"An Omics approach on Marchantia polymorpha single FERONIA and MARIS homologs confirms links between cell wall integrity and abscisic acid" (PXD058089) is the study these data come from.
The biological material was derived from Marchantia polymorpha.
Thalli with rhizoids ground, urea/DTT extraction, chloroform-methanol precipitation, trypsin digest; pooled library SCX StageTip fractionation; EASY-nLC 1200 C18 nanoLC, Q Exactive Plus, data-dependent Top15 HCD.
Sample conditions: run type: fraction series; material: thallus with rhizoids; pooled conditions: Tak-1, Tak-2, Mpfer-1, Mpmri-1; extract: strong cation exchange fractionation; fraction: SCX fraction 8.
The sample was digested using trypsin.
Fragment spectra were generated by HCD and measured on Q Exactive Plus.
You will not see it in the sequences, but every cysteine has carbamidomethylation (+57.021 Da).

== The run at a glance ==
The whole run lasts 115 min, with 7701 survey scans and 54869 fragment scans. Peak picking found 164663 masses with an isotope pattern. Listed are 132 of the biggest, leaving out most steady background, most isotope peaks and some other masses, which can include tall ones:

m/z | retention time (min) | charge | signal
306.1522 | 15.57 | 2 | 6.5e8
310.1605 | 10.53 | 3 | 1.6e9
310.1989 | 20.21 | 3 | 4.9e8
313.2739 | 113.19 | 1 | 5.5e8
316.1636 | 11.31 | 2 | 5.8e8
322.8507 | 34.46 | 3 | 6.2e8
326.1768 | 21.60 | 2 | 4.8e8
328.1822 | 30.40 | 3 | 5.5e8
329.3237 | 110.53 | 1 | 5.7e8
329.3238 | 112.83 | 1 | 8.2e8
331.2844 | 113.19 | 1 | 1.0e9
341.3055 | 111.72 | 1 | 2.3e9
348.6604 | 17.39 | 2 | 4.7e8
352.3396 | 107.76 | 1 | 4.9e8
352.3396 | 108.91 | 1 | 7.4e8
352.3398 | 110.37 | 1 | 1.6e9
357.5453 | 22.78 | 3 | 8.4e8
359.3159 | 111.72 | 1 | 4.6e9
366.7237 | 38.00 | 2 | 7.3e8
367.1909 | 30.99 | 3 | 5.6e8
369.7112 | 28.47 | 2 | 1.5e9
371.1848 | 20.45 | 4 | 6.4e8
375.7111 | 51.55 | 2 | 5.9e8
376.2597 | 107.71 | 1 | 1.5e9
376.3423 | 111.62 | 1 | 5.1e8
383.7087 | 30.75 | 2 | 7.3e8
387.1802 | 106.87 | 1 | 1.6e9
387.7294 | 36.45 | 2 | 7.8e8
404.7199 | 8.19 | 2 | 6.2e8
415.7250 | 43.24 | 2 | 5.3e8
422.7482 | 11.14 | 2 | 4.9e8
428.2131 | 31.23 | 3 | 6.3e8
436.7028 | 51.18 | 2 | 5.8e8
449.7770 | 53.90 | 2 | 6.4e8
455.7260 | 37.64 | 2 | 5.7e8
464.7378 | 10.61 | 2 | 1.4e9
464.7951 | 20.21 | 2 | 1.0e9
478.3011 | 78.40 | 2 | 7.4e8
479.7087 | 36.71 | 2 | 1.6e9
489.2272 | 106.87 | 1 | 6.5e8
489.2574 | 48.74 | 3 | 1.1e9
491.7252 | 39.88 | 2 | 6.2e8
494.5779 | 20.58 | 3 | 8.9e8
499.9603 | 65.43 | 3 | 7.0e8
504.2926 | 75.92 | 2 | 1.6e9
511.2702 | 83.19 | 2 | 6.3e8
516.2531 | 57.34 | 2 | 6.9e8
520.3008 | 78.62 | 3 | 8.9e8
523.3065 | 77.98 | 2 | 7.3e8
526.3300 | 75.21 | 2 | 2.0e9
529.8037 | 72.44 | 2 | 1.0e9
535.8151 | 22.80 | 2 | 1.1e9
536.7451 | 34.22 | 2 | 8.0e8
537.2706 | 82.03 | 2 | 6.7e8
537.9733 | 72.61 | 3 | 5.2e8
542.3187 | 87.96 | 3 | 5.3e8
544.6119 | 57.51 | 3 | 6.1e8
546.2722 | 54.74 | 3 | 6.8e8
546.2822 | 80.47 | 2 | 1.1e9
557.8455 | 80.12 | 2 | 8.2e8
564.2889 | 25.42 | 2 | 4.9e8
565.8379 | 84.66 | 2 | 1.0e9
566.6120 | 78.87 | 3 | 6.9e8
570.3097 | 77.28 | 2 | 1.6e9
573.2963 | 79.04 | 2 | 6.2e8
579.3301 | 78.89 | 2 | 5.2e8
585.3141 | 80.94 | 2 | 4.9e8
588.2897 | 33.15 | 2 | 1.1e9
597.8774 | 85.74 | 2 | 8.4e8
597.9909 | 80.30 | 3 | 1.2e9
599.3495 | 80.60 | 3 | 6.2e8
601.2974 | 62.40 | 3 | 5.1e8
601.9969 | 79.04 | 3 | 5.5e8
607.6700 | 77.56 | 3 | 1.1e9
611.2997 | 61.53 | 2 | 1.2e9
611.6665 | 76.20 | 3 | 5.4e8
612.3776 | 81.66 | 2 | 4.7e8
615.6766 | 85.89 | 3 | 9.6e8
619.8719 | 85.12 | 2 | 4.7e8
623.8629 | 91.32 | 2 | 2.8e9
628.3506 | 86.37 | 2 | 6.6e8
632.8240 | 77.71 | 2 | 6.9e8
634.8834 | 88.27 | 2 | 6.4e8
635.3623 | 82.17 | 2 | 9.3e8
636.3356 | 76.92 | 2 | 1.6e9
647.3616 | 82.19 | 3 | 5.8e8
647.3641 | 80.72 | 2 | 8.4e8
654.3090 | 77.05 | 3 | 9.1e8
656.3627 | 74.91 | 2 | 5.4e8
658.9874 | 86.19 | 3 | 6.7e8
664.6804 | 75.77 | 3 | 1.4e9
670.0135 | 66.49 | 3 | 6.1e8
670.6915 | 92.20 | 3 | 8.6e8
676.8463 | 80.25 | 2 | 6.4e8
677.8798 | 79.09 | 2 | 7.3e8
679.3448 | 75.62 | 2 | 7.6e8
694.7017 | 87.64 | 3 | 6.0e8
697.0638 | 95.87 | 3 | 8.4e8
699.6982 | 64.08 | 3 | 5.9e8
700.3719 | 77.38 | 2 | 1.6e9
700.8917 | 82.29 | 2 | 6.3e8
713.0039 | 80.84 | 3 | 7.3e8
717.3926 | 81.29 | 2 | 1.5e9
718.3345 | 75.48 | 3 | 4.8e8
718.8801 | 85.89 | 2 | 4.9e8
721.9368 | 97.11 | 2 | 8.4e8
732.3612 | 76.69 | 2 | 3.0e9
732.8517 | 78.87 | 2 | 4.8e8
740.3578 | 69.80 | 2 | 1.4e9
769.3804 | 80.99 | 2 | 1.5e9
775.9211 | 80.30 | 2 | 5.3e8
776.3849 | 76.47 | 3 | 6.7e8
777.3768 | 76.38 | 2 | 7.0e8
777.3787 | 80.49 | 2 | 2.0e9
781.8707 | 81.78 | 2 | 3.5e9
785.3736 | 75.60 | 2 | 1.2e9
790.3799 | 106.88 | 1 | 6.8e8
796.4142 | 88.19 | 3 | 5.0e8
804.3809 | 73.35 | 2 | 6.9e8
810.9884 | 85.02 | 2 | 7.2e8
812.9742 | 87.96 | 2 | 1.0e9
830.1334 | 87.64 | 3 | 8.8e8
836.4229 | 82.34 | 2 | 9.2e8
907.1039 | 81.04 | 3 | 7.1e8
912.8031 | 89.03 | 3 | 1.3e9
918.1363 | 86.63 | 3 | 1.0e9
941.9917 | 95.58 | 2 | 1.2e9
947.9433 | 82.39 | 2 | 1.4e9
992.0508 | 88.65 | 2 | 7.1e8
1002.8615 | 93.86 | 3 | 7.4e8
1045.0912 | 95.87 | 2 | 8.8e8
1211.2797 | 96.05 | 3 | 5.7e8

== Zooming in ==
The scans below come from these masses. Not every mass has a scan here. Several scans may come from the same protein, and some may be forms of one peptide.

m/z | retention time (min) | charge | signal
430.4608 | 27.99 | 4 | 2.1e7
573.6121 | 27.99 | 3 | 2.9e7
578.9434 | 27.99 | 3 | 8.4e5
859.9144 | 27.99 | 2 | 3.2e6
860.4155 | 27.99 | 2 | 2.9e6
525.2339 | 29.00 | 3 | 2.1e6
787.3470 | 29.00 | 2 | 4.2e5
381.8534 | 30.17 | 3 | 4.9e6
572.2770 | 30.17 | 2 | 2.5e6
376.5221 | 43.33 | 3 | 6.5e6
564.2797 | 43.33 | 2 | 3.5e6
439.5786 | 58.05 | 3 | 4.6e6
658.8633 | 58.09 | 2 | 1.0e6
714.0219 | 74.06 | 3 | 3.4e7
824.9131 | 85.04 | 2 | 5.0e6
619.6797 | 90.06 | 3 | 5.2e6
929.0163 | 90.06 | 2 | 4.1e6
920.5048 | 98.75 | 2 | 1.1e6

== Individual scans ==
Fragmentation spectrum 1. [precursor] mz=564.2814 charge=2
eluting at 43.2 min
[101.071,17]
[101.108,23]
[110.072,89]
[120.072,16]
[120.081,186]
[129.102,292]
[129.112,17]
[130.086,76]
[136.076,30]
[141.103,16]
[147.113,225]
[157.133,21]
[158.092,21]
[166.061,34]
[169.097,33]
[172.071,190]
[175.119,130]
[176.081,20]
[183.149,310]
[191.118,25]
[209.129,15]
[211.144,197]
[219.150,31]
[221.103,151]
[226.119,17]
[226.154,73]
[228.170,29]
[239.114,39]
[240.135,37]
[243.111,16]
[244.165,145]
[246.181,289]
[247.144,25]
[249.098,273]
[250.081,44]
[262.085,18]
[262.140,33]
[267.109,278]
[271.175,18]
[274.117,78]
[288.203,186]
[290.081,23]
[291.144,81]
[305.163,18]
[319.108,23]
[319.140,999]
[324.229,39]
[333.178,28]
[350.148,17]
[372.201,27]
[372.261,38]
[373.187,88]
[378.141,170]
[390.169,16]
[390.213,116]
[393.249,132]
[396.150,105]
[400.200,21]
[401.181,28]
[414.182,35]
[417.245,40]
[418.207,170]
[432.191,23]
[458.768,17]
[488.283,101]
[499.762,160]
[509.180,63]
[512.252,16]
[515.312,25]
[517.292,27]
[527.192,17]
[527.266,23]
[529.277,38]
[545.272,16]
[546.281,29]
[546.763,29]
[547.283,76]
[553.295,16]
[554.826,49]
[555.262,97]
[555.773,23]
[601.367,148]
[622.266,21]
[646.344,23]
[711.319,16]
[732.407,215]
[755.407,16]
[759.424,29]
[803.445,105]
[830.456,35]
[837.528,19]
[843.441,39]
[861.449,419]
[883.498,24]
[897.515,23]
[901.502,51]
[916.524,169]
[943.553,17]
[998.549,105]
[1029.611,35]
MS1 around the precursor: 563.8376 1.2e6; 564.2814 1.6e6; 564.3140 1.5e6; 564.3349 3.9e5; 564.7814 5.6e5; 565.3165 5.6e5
Peaks accounted for:
ion	m/z
y7+	861.449
b2+	267.109
b2-H2O+	249.098
y6+	732.407
y2+	288.203
b3-H2O+	378.141
y8++	499.762
y5+	601.367
y1+	175.119
b3+	396.150
y4+	488.283
Imm-H	110.072
b4-H2O+	509.180
y3+	417.245
y7-H2O+	843.441
a2+	239.114
y1-NH3+	158.092
b5-H2O+	622.266
y2-NH3+	271.175
b4+	527.192
b6+	711.319
Putative IDs:
#1 EHEMLAEIR 99%
Source protein: Kinesin motor domain-containing protein (AXG93_3242s1210, A0A176WHD9)

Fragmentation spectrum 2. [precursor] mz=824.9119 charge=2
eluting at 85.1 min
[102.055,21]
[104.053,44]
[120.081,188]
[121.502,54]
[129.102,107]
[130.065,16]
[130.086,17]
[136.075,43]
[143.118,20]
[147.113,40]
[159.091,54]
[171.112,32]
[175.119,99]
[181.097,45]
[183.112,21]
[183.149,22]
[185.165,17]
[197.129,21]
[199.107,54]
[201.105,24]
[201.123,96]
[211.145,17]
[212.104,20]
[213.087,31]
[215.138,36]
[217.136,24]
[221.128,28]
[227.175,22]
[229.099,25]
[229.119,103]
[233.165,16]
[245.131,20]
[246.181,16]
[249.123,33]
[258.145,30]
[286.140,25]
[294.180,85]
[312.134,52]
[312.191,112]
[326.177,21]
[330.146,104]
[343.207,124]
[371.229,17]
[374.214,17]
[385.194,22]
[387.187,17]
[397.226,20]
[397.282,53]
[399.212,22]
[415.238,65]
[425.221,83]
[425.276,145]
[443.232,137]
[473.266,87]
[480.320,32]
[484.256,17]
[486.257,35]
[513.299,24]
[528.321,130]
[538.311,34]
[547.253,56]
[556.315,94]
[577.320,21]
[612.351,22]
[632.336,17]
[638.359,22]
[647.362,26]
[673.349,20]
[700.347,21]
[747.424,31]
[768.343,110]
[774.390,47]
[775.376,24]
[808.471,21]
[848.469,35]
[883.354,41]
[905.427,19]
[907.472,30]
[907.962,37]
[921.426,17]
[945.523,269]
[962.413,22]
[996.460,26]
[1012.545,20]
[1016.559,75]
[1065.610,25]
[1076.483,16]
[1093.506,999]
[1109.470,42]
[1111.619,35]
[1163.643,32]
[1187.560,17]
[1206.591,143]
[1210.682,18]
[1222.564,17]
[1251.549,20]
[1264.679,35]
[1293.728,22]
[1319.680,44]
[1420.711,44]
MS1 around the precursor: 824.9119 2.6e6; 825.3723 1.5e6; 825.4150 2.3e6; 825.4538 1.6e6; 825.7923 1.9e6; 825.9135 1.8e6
Peaks accounted for:
ion	m/z
y9+	1093.506
PTLL internal	425.276
y10+	1206.591
b4+	443.232
a5+	528.321
PTL internal	312.191
y6+	768.343
b3+	330.146
y1+	175.119
b5+	556.315
PTL-H2O internal	294.180
b4-H2O+	425.221
a4+	415.238
y9++	547.253
b3-H2O+	312.134
y11+	1319.680
y12+	1420.711
Imm-M	104.053
Imm-Y	136.075
y8+	996.460
b2+	229.099
a2+	201.105
y3+	374.214
y9-NH3+	1076.483
Putative IDs:
#1 MPTLLPIDYACAQR 99%
Source protein: Kinesin motor domain-containing protein (AXG93_3242s1210, A0A176WHD9)
Further peaks fit a co-eluting peptide: VETGVIKPGMVVTFAPTGLTTEVK, 3+, precursor 825.46. Ions: y1+ 147.113, b2+ 229.119, y2+ 246.181, b4+ 387.187, b5+ 486.257, y5+ 577.320, y7+ 747.424, y8+ 848.469, y9+ 945.523, b10+ 1012.545, y10+ 1016.559, b11+ 1111.619, b12+ 1210.682, y12+ 1264.679

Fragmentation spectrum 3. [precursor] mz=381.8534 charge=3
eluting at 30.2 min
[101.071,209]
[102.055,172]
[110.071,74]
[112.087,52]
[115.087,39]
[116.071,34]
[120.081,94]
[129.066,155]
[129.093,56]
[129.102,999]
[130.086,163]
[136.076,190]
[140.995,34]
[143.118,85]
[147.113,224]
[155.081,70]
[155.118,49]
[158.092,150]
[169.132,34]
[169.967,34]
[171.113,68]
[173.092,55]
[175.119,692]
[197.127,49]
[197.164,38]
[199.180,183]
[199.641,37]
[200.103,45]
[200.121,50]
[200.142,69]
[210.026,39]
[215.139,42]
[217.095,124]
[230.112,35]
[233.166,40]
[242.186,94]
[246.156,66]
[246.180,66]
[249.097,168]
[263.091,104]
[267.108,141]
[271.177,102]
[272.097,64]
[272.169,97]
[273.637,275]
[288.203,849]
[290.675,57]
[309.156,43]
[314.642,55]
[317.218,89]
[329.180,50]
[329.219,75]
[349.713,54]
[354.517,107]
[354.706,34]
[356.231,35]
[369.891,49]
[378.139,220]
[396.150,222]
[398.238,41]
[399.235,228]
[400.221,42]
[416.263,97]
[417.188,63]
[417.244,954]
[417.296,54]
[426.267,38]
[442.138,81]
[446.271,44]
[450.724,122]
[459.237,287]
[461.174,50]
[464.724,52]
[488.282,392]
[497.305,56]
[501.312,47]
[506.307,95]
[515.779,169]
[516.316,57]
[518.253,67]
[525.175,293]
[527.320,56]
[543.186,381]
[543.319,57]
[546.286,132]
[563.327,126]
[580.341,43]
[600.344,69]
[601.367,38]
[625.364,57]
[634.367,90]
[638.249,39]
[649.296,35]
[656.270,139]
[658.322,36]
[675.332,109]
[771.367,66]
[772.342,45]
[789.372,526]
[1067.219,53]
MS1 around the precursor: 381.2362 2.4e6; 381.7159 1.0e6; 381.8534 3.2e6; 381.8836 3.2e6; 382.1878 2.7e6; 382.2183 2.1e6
Compared with scan 1, the neutral mass is about 15.99 Da heavier. Recurring here: that scan's b2+, b3+, y1+, y2+, y3+, y4+ and y5+. Moved by the same mass: scan 1's b4+ to 543.186.
Peaks accounted for:
ion	m/z
y3+	417.244
y2+	288.203
y1+	175.119
y4+	488.282
b4+	543.186
b4-H2O+	525.175
y3-H2O+	399.235
b3+	396.150
b3-H2O+	378.139
a1+	102.055
b2-H2O+	249.097
y1-NH3+	158.092
b2+	267.108
b5+	656.270
b4-H2O++	263.091
y2-NH3+	271.177
Imm-H	110.071
b4++	272.097
Imm-R-NH3	112.087
y3-H2O++	200.121
y3-NH3+	400.221
y5+	601.367
Putative IDs:
#1 EHEM(ox)LAEIR 99%
Source protein: Kinesin motor domain-containing protein (AXG93_3242s1210, A0A176WHD9)
Further peaks fit a co-eluting peptide: KLSPATQVAVK, 3+, precursor 381.24. Ions: y1+ 147.113, b2+ 242.186, y2+ 246.180, y3+ 317.218, b3+ 329.219, b4+ 426.267, b5+ 497.305

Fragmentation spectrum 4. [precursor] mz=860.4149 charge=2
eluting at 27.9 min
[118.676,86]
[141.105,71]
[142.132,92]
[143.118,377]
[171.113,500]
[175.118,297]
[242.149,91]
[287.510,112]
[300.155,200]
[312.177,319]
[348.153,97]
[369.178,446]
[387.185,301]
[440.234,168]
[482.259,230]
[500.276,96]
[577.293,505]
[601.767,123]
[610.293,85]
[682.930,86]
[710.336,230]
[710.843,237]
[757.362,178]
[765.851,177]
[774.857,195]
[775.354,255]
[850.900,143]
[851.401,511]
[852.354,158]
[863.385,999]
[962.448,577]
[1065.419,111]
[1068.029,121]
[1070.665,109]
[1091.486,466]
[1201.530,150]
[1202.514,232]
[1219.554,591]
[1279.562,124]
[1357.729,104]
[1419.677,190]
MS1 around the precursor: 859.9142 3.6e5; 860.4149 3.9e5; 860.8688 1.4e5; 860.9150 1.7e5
Peaks accounted for:
ion	m/z
y7+	863.385
y10+	1219.554
y8+	962.448
parent-NH3++	851.401
y4+	577.293
b2+	171.113
y9+	1091.486
b4-H2O+	369.178
a2+	143.118
y2+	312.177
b4+	387.185
y1+	175.118
y13++ iso1	775.354
y12++ iso1	710.843
y10-NH3+	1202.514
y12++	710.336
b5-H2O+	482.259
b3+	300.155
y13++	774.857
y12+	1419.677
b7+	757.362
y13-H2O++	765.851
y3+	440.234
y10-H2O+	1201.530
parent-H2O++	850.900
y10-NH3++	601.767
b5+	500.276
IQ internal	242.149
Putative IDs:
#1 AVESIQEVGNDHQHR picked at isotope +1 99%
Source protein: Kinesin motor domain-containing protein (AXG93_3242s1210, A0A176WHD9)

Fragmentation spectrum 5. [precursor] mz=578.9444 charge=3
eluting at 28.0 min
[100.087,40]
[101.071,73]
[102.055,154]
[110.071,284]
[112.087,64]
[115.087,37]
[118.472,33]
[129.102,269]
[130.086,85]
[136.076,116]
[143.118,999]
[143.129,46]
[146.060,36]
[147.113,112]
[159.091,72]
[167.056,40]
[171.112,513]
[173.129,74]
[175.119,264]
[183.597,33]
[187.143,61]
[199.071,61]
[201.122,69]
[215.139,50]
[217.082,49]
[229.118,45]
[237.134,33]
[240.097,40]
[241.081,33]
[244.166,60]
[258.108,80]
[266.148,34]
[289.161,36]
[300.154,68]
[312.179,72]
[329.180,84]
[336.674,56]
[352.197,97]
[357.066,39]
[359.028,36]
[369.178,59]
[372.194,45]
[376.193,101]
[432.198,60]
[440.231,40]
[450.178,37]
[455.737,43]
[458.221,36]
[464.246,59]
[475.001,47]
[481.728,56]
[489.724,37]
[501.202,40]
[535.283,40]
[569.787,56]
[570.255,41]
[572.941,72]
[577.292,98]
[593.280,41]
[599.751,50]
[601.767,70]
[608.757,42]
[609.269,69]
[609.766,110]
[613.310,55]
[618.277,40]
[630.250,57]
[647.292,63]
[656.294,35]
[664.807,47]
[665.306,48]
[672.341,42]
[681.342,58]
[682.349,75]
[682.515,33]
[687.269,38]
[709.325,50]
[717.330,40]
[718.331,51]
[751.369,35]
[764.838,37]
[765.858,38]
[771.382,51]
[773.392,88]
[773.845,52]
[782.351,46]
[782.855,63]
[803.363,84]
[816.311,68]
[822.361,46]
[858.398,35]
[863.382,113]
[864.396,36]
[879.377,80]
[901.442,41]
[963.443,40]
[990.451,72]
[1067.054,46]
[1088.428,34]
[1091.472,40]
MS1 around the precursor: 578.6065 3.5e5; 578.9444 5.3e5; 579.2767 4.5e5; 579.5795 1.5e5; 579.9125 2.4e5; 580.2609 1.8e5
Peaks accounted for:
ion	m/z
a2+	143.118
b2+	171.112
Imm-H	110.071
y1+	175.119
Imm-E	102.055
y10-NH3++	609.766
SIQ internal	329.180
y7+	879.377
Imm-Q	101.071
parent-H2O+++	572.941
y2+	312.179
y10-H2O++	609.269
b3+	300.154
Imm-R-NH3	112.087
y13++	782.855
b4-H2O+	369.178
y13-H2O++	773.845
y12++	718.331
y12-H2O++	709.325
y6+	822.361
y4+	593.280
y3+	440.231
y10++	618.277
y8++	489.724
ESIQ internal	458.221
Putative IDs:
#1 AVESIQEVGNDH(ox)QHR 50%
#2 none of these 50%
Source protein: Kinesin motor domain-containing protein (AXG93_3242s1210, A0A176WHD9), if the peptide is right

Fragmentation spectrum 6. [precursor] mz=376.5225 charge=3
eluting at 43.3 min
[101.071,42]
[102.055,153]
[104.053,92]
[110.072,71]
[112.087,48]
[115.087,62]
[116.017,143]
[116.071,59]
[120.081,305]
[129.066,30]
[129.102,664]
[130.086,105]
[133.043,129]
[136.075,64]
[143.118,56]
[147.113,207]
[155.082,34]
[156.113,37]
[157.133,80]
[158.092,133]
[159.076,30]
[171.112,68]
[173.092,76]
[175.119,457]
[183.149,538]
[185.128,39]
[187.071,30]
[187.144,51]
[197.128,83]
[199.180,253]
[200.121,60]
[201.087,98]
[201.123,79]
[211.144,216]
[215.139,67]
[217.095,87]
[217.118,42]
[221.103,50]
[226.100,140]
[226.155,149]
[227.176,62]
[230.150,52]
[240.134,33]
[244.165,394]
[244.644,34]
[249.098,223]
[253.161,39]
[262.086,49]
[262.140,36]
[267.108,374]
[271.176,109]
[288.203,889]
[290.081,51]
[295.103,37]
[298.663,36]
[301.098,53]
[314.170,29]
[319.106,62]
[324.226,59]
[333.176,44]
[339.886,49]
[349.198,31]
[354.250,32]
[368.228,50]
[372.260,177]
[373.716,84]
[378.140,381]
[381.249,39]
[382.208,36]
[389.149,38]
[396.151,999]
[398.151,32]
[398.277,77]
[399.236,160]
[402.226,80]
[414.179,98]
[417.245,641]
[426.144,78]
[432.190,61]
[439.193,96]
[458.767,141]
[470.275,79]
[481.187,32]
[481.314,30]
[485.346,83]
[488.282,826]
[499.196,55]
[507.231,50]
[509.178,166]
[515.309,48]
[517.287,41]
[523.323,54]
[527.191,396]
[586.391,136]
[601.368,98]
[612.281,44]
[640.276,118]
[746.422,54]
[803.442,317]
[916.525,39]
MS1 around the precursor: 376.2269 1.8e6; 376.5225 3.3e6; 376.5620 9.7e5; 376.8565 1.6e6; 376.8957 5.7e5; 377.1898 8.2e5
Same neutral mass as scan 1, at another charge and at about the same time. The peaks in common include that scan's b2+, b3+, b4+, y1+, y2+, y3+, y4+ and y5+.
Peaks accounted for:
ion	m/z
b3+	396.151
y2+	288.203
y4+	488.282
y3+	417.245
y1+	175.119
b4+	527.191
b3-H2O+	378.140
b2+	267.108
b2-H2O+	249.098
b4-H2O+	509.178
y3-H2O+	399.236
a1+	102.055
y1-NH3+	158.092
b5+	640.276
y2-NH3+	271.176
AE internal	201.087
y5+	601.368
Imm-M	104.053
LA-CO internal	157.133
y4-H2O+	470.275
AE-CO internal	173.092
Imm-H	110.072
y3-H2O++	200.121
a4+	499.196
Imm-R-NH3	112.087
a5+	612.281
LA internal	185.128
y4++	244.644
HEM internal	398.151
LAE internal	314.170
Putative IDs:
#1 EHEMLAEIR 99%
Source protein: Kinesin motor domain-containing protein (AXG93_3242s1210, A0A176WHD9)

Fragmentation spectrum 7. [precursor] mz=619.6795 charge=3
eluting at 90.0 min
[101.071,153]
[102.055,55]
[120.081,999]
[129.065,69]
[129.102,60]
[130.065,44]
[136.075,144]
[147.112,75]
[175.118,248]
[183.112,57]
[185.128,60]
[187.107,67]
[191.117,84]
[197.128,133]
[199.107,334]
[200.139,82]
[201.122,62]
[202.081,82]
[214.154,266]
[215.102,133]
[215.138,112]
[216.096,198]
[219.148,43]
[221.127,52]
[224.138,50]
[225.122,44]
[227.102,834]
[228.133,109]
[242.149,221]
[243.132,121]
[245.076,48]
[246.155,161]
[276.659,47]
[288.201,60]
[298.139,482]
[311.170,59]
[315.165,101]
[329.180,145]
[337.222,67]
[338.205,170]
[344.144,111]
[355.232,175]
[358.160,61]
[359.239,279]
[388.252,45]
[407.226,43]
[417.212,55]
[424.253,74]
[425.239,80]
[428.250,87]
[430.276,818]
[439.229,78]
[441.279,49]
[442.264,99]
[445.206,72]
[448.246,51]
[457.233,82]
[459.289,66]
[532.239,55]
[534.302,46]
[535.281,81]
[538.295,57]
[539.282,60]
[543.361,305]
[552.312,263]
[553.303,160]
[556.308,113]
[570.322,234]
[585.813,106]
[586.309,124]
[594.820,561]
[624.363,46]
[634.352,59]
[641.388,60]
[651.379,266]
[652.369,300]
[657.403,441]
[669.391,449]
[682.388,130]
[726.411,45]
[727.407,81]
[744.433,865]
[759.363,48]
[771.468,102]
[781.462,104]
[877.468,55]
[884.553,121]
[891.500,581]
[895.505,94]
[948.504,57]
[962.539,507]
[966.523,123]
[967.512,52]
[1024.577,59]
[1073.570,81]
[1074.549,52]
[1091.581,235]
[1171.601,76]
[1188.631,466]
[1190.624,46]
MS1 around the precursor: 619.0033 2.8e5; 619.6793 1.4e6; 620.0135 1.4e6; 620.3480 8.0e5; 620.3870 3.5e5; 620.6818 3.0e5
Peaks accounted for:
ion	m/z
Imm-F	120.081
y7+	744.433
PE internal	227.102
y4+	430.276
y8+	891.500
y11++	594.820
y9+	962.539
PEA internal	298.139
y11+	1188.631
b6+	669.391
y6+	657.403
PE-CO internal	199.107
y5+	543.361
b6-NH3+	652.369
y3+	359.239
b6-H2O+	651.379
a2+	214.154
b5-H2O+	552.312
y1+	175.118
y10+	1091.581
b5+	570.322
b2+	242.149
SQ internal	216.096
b3+	355.232
b3-NH3+	338.205
y2+	246.155
a1+	101.071
LSQ internal	329.180
VP internal	197.128
y11-NH3++	586.309
b9+	966.523
QV internal	228.133
y11-H2O++	585.813
SQV internal	315.165
b4+	442.264
LSQV internal	428.250
SN internal	202.081
QV-CO internal	200.139
y10-H2O+	1073.570
y7-NH3+	727.407
b4-NH3+	425.239
y11-NH3+	1171.601
b4-H2O+	424.253
PEAF internal	445.206
b3-H2O+	337.222
LS internal	201.122
LA internal	185.128
LSQ-H2O internal	311.170
b9-H2O+	948.504
LS-H2O internal	183.112
PEAFS internal	532.239
Imm-E	102.055
b8-H2O+	877.468
y10-NH3+	1074.549
b2-H2O+	224.138
b2-NH3+	225.122
Putative IDs:
#1 QILSQVPEAFSNLALAR 99%
Source protein: Kinesin motor domain-containing protein (AXG93_3242s1210, A0A176WHD9)

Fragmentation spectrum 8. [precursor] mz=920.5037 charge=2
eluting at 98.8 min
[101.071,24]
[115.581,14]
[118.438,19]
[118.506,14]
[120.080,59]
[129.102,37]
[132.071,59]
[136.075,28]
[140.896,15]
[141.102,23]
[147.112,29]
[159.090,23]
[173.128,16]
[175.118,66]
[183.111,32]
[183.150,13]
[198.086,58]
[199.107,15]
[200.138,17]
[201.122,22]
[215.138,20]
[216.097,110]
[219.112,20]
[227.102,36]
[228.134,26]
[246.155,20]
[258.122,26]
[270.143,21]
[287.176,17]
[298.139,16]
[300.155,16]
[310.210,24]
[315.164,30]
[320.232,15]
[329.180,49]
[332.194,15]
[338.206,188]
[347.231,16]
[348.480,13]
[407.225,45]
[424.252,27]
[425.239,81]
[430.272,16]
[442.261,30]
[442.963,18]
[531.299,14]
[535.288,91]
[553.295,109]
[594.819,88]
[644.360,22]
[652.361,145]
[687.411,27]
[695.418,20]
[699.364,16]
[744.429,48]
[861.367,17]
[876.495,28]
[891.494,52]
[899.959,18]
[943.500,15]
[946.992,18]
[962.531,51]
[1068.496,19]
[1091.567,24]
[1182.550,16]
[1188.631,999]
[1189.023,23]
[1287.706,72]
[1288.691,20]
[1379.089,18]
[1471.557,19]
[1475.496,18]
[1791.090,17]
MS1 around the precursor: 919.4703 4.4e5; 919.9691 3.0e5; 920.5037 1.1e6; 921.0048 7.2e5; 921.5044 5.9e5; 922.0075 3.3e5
Relative to scan 7, this peptide measures about 17.02 Da lighter. Recurring here: that scan's y2+, y4+, y7+, y8+, y9+, y10+, y11+ and y11++. Shifted by that mass: that scan's b3+ to 338.206, b4+ to 425.239, b5+ to 553.295, b6+ to 652.361.
Peaks accounted for:
ion	m/z
y11+	1188.631
b3+	338.206
b6+	652.361
SQ internal	216.097
b5+	553.295
b5-H2O+	535.288
y11++	594.819
b4+	425.239
y12+	1287.706
y1+	175.118
Imm-F	120.080
SQ-H2O internal	198.086
y8+	891.494
y9+	962.531
LSQ internal	329.180
y7+	744.429
b4-H2O+	407.225
PE internal	227.102
LS-H2O internal	183.111
SQV internal	315.164
ILSQ internal	442.261
QV internal	228.134
y10+	1091.567
a3+	310.210
Imm-Q	101.071
LS internal	201.122
y12++	644.360
y2+	246.155
AF internal	219.112
QV-CO internal	200.138
y4+	430.272
PEA internal	298.139
y13-H2O++	699.364
LS-CO internal	173.128
PE-CO internal	199.107
Putative IDs:
#1 (pyro)-QILSQVPEAFSNLALAR 99%
Source protein: Kinesin motor domain-containing protein (AXG93_3242s1210, A0A176WHD9)

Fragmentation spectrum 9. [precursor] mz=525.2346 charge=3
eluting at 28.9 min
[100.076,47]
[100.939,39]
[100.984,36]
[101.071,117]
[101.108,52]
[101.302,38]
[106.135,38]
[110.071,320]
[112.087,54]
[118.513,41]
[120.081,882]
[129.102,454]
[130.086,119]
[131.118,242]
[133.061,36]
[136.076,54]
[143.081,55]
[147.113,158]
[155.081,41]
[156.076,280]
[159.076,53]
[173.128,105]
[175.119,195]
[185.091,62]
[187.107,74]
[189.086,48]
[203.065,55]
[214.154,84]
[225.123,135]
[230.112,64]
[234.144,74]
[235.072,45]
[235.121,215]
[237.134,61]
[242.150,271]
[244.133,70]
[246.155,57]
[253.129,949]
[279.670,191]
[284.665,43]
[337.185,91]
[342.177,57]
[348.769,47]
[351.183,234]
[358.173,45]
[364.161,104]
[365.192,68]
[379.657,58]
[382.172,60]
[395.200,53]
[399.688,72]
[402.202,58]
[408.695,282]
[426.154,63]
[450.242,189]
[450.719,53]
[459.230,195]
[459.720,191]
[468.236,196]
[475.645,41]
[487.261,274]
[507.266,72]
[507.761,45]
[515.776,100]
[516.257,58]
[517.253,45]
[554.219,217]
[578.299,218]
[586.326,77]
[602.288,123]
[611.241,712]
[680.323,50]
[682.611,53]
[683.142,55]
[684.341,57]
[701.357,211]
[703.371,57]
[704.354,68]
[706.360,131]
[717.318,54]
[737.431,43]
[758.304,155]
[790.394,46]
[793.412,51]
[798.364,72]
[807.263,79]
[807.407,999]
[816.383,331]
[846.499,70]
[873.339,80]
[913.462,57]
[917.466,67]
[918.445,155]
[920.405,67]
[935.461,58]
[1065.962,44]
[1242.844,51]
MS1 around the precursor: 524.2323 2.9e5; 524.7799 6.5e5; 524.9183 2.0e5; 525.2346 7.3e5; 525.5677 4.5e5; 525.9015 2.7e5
Peaks accounted for:
ion	m/z
y2+	253.129
Imm-F	120.081
y6+	611.241
b7+	816.383
Imm-H	110.071
b7++	408.695
y1+	156.076
b4+	487.261
b6++	351.183
y5+	554.219
y2-H2O+	235.121
b6+	701.357
y7+	758.304
y3-H2O+	364.161
y8+	873.339
b5+	586.326
b7-H2O+	798.364
b7-H2O++	399.688
b4++	244.133
y3+	382.172
y7++	379.657
b6-H2O++	342.177
SD internal	203.065
Imm-R-NH3	112.087
Imm-K	101.108
b5-H2O++	284.665
Putative IDs:
#1 RKSDVDDFGGDEPH 99%
Source protein: Kinesin motor domain-containing protein (AXG93_3242s1210, A0A176WHD9)
Further peaks fit a co-eluting peptide: IQTQQGFAR, 2+, precursor 524.78. Ions: y1+ 175.119, b2+ 242.150, y2+ 246.155, y4+ 450.242, y5+ 578.299, y6+ 706.360, y7+ 807.407, y8+ 935.461

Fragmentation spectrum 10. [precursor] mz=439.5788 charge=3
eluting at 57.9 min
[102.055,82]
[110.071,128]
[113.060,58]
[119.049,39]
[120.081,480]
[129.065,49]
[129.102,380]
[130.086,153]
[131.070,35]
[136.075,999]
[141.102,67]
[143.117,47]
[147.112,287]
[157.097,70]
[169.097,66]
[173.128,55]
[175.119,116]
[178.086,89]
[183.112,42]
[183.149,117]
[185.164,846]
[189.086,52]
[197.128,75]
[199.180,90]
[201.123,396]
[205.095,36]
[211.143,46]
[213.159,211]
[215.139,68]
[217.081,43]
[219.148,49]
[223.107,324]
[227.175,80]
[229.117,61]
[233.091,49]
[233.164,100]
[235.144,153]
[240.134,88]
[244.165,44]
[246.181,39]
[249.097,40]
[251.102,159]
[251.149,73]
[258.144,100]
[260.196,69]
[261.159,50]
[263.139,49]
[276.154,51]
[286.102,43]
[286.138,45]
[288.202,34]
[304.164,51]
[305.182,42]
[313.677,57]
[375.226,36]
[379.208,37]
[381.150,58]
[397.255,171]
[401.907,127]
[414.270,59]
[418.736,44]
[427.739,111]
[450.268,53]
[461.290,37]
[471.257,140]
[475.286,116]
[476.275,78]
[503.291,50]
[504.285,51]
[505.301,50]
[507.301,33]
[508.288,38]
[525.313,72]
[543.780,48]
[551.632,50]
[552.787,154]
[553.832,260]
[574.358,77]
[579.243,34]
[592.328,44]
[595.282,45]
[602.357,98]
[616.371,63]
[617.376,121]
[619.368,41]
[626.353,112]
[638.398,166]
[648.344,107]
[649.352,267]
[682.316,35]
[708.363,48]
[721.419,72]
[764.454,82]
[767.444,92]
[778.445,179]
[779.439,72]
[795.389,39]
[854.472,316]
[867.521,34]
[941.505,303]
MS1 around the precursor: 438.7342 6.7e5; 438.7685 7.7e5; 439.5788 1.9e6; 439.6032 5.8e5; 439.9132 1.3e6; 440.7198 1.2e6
Peaks accounted for:
ion	m/z
Imm-Y	136.075
a2+	185.164
y1-H2O+	129.102
y7+	854.472
y8+	941.505
y1+	147.112
b2+	213.159
y3+	397.255
y5+	638.398
y9++	552.787
y1-NH3+	130.086
y8++	471.257
Imm-H	110.071
y7++	427.739
y6+	767.444
Imm-E	102.055
y4+	525.313
y2+	260.196
y9-H2O++	543.780
y7-H2O++	418.736
y4-NH3+	508.288
LQH internal	379.208
y4-H2O+	507.301
Putative IDs:
#1 LVYSSELQHLK 99%
Source protein: Kinesin motor domain-containing protein (AXG93_3242s1210, A0A176WHD9)

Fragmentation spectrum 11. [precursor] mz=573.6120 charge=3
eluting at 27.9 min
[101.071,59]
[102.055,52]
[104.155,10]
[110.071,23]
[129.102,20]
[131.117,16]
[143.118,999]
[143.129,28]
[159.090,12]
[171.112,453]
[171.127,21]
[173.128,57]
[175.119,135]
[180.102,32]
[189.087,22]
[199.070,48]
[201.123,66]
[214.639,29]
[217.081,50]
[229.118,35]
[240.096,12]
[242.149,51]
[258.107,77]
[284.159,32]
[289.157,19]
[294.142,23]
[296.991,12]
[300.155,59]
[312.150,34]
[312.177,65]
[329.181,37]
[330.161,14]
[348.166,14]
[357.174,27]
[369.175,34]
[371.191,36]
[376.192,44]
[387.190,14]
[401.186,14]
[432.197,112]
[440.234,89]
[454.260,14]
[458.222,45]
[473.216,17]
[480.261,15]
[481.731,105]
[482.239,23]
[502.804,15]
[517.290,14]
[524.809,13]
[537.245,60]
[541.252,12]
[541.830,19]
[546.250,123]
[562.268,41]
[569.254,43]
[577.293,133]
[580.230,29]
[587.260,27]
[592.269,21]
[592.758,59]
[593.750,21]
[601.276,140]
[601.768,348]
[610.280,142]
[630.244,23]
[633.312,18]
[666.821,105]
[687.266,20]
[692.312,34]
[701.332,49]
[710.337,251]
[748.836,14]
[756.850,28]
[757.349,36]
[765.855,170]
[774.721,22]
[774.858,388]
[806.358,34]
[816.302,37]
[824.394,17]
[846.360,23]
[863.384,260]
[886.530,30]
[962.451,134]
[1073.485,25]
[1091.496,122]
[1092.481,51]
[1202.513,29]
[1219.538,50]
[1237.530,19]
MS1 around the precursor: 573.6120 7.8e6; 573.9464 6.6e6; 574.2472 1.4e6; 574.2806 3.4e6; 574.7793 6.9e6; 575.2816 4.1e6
Peaks accounted for:
ion	m/z
a2+	143.118
b2+	171.112
y13++	774.858
y10-NH3++	601.768
y7+	863.384
y12++	710.337
y13-H2O++	765.855
y10++	610.280
y10-H2O++	601.276
y1+	175.119
y8+	962.451
y4+	577.293
y9++	546.250
y9+	1091.496
y7++	432.197
y11++	666.821
y8++	481.731
y3+	440.234
QE internal	258.107
SI internal	201.123
y2+	312.177
y9-H2O++	537.245
Imm-Q	101.071
b3+	300.155
SI-CO internal	173.128
Imm-E	102.055
IQ internal	242.149
ES internal	217.081
y12-H2O++	701.332
ES-H2O internal	199.070
ESIQ internal	458.222
SIQ internal	329.181
IQE internal	371.191
VE internal	229.118
b4-H2O+	369.175
y6+	806.358
QEV internal	357.174
y9-H2O+	1073.485
Imm-H	110.071
y7-NH3+	846.360
ES-CO internal	189.087
y14++	824.394
y8-NH3++	473.216
b4+	387.190
QE-H2O internal	240.096
Putative IDs:
#1 AVESIQEVGNDHQHR 99%
Source protein: Kinesin motor domain-containing protein (AXG93_3242s1210, A0A176WHD9)
Further peaks fit a co-eluting peptide: RDDNEGETGNAWSGGR, 3+, precursor 574.25. Ions: y4+ 376.192, y5+ 562.268, b5+ 630.244, y6+ 633.312, b6+ 687.266

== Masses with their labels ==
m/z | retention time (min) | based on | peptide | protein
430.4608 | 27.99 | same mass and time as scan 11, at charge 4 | AVESIQEVGNDHQHR | Kinesin motor domain-containing protein (A0A176WHD9)
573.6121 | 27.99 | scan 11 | AVESIQEVGNDHQHR | Kinesin motor domain-containing protein (A0A176WHD9)
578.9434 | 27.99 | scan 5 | AVESIQEVGNDH(ox)QHR (uncertain) | Kinesin motor domain-containing protein (A0A176WHD9), if the peptide is right
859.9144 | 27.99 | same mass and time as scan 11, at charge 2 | AVESIQEVGNDHQHR | Kinesin motor domain-containing protein (A0A176WHD9)
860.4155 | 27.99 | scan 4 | AVESIQEVGNDHQHR picked at isotope +1 | Kinesin motor domain-containing protein (A0A176WHD9)
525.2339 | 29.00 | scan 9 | RKSDVDDFGGDEPH | Kinesin motor domain-containing protein (A0A176WHD9)
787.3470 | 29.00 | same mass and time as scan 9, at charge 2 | RKSDVDDFGGDEPH | Kinesin motor domain-containing protein (A0A176WHD9)
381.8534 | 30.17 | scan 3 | EHEM(ox)LAEIR | Kinesin motor domain-containing protein (A0A176WHD9)
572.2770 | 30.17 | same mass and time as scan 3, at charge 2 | EHEM(ox)LAEIR | Kinesin motor domain-containing protein (A0A176WHD9)
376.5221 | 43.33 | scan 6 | EHEMLAEIR | Kinesin motor domain-containing protein (A0A176WHD9)
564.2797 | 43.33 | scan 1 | EHEMLAEIR | Kinesin motor domain-containing protein (A0A176WHD9)
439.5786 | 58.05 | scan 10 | LVYSSELQHLK | Kinesin motor domain-containing protein (A0A176WHD9)
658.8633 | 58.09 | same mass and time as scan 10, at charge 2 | LVYSSELQHLK | Kinesin motor domain-containing protein (A0A176WHD9)
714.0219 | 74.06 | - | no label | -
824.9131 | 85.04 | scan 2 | MPTLLPIDYACAQR | Kinesin motor domain-containing protein (A0A176WHD9)
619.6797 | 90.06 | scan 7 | QILSQVPEAFSNLALAR | Kinesin motor domain-containing protein (A0A176WHD9)
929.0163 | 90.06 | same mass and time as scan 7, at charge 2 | QILSQVPEAFSNLALAR | Kinesin motor domain-containing protein (A0A176WHD9)
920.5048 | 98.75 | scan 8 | (pyro)-QILSQVPEAFSNLALAR | Kinesin motor domain-containing protein (A0A176WHD9)

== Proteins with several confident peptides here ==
- Scans 1, 2, 3, 4, 6, 7, 8, 9, 10 and 11: 6 peptides of Kinesin motor domain-containing protein (AXG93_3242s1210, A0A176WHD9). These scans cover residues 711-719, 942-952, 1062-1075, 1083-1097, 1186-1202 and 1258-1271 of its 1271 residues. Scan 5 may belong here too.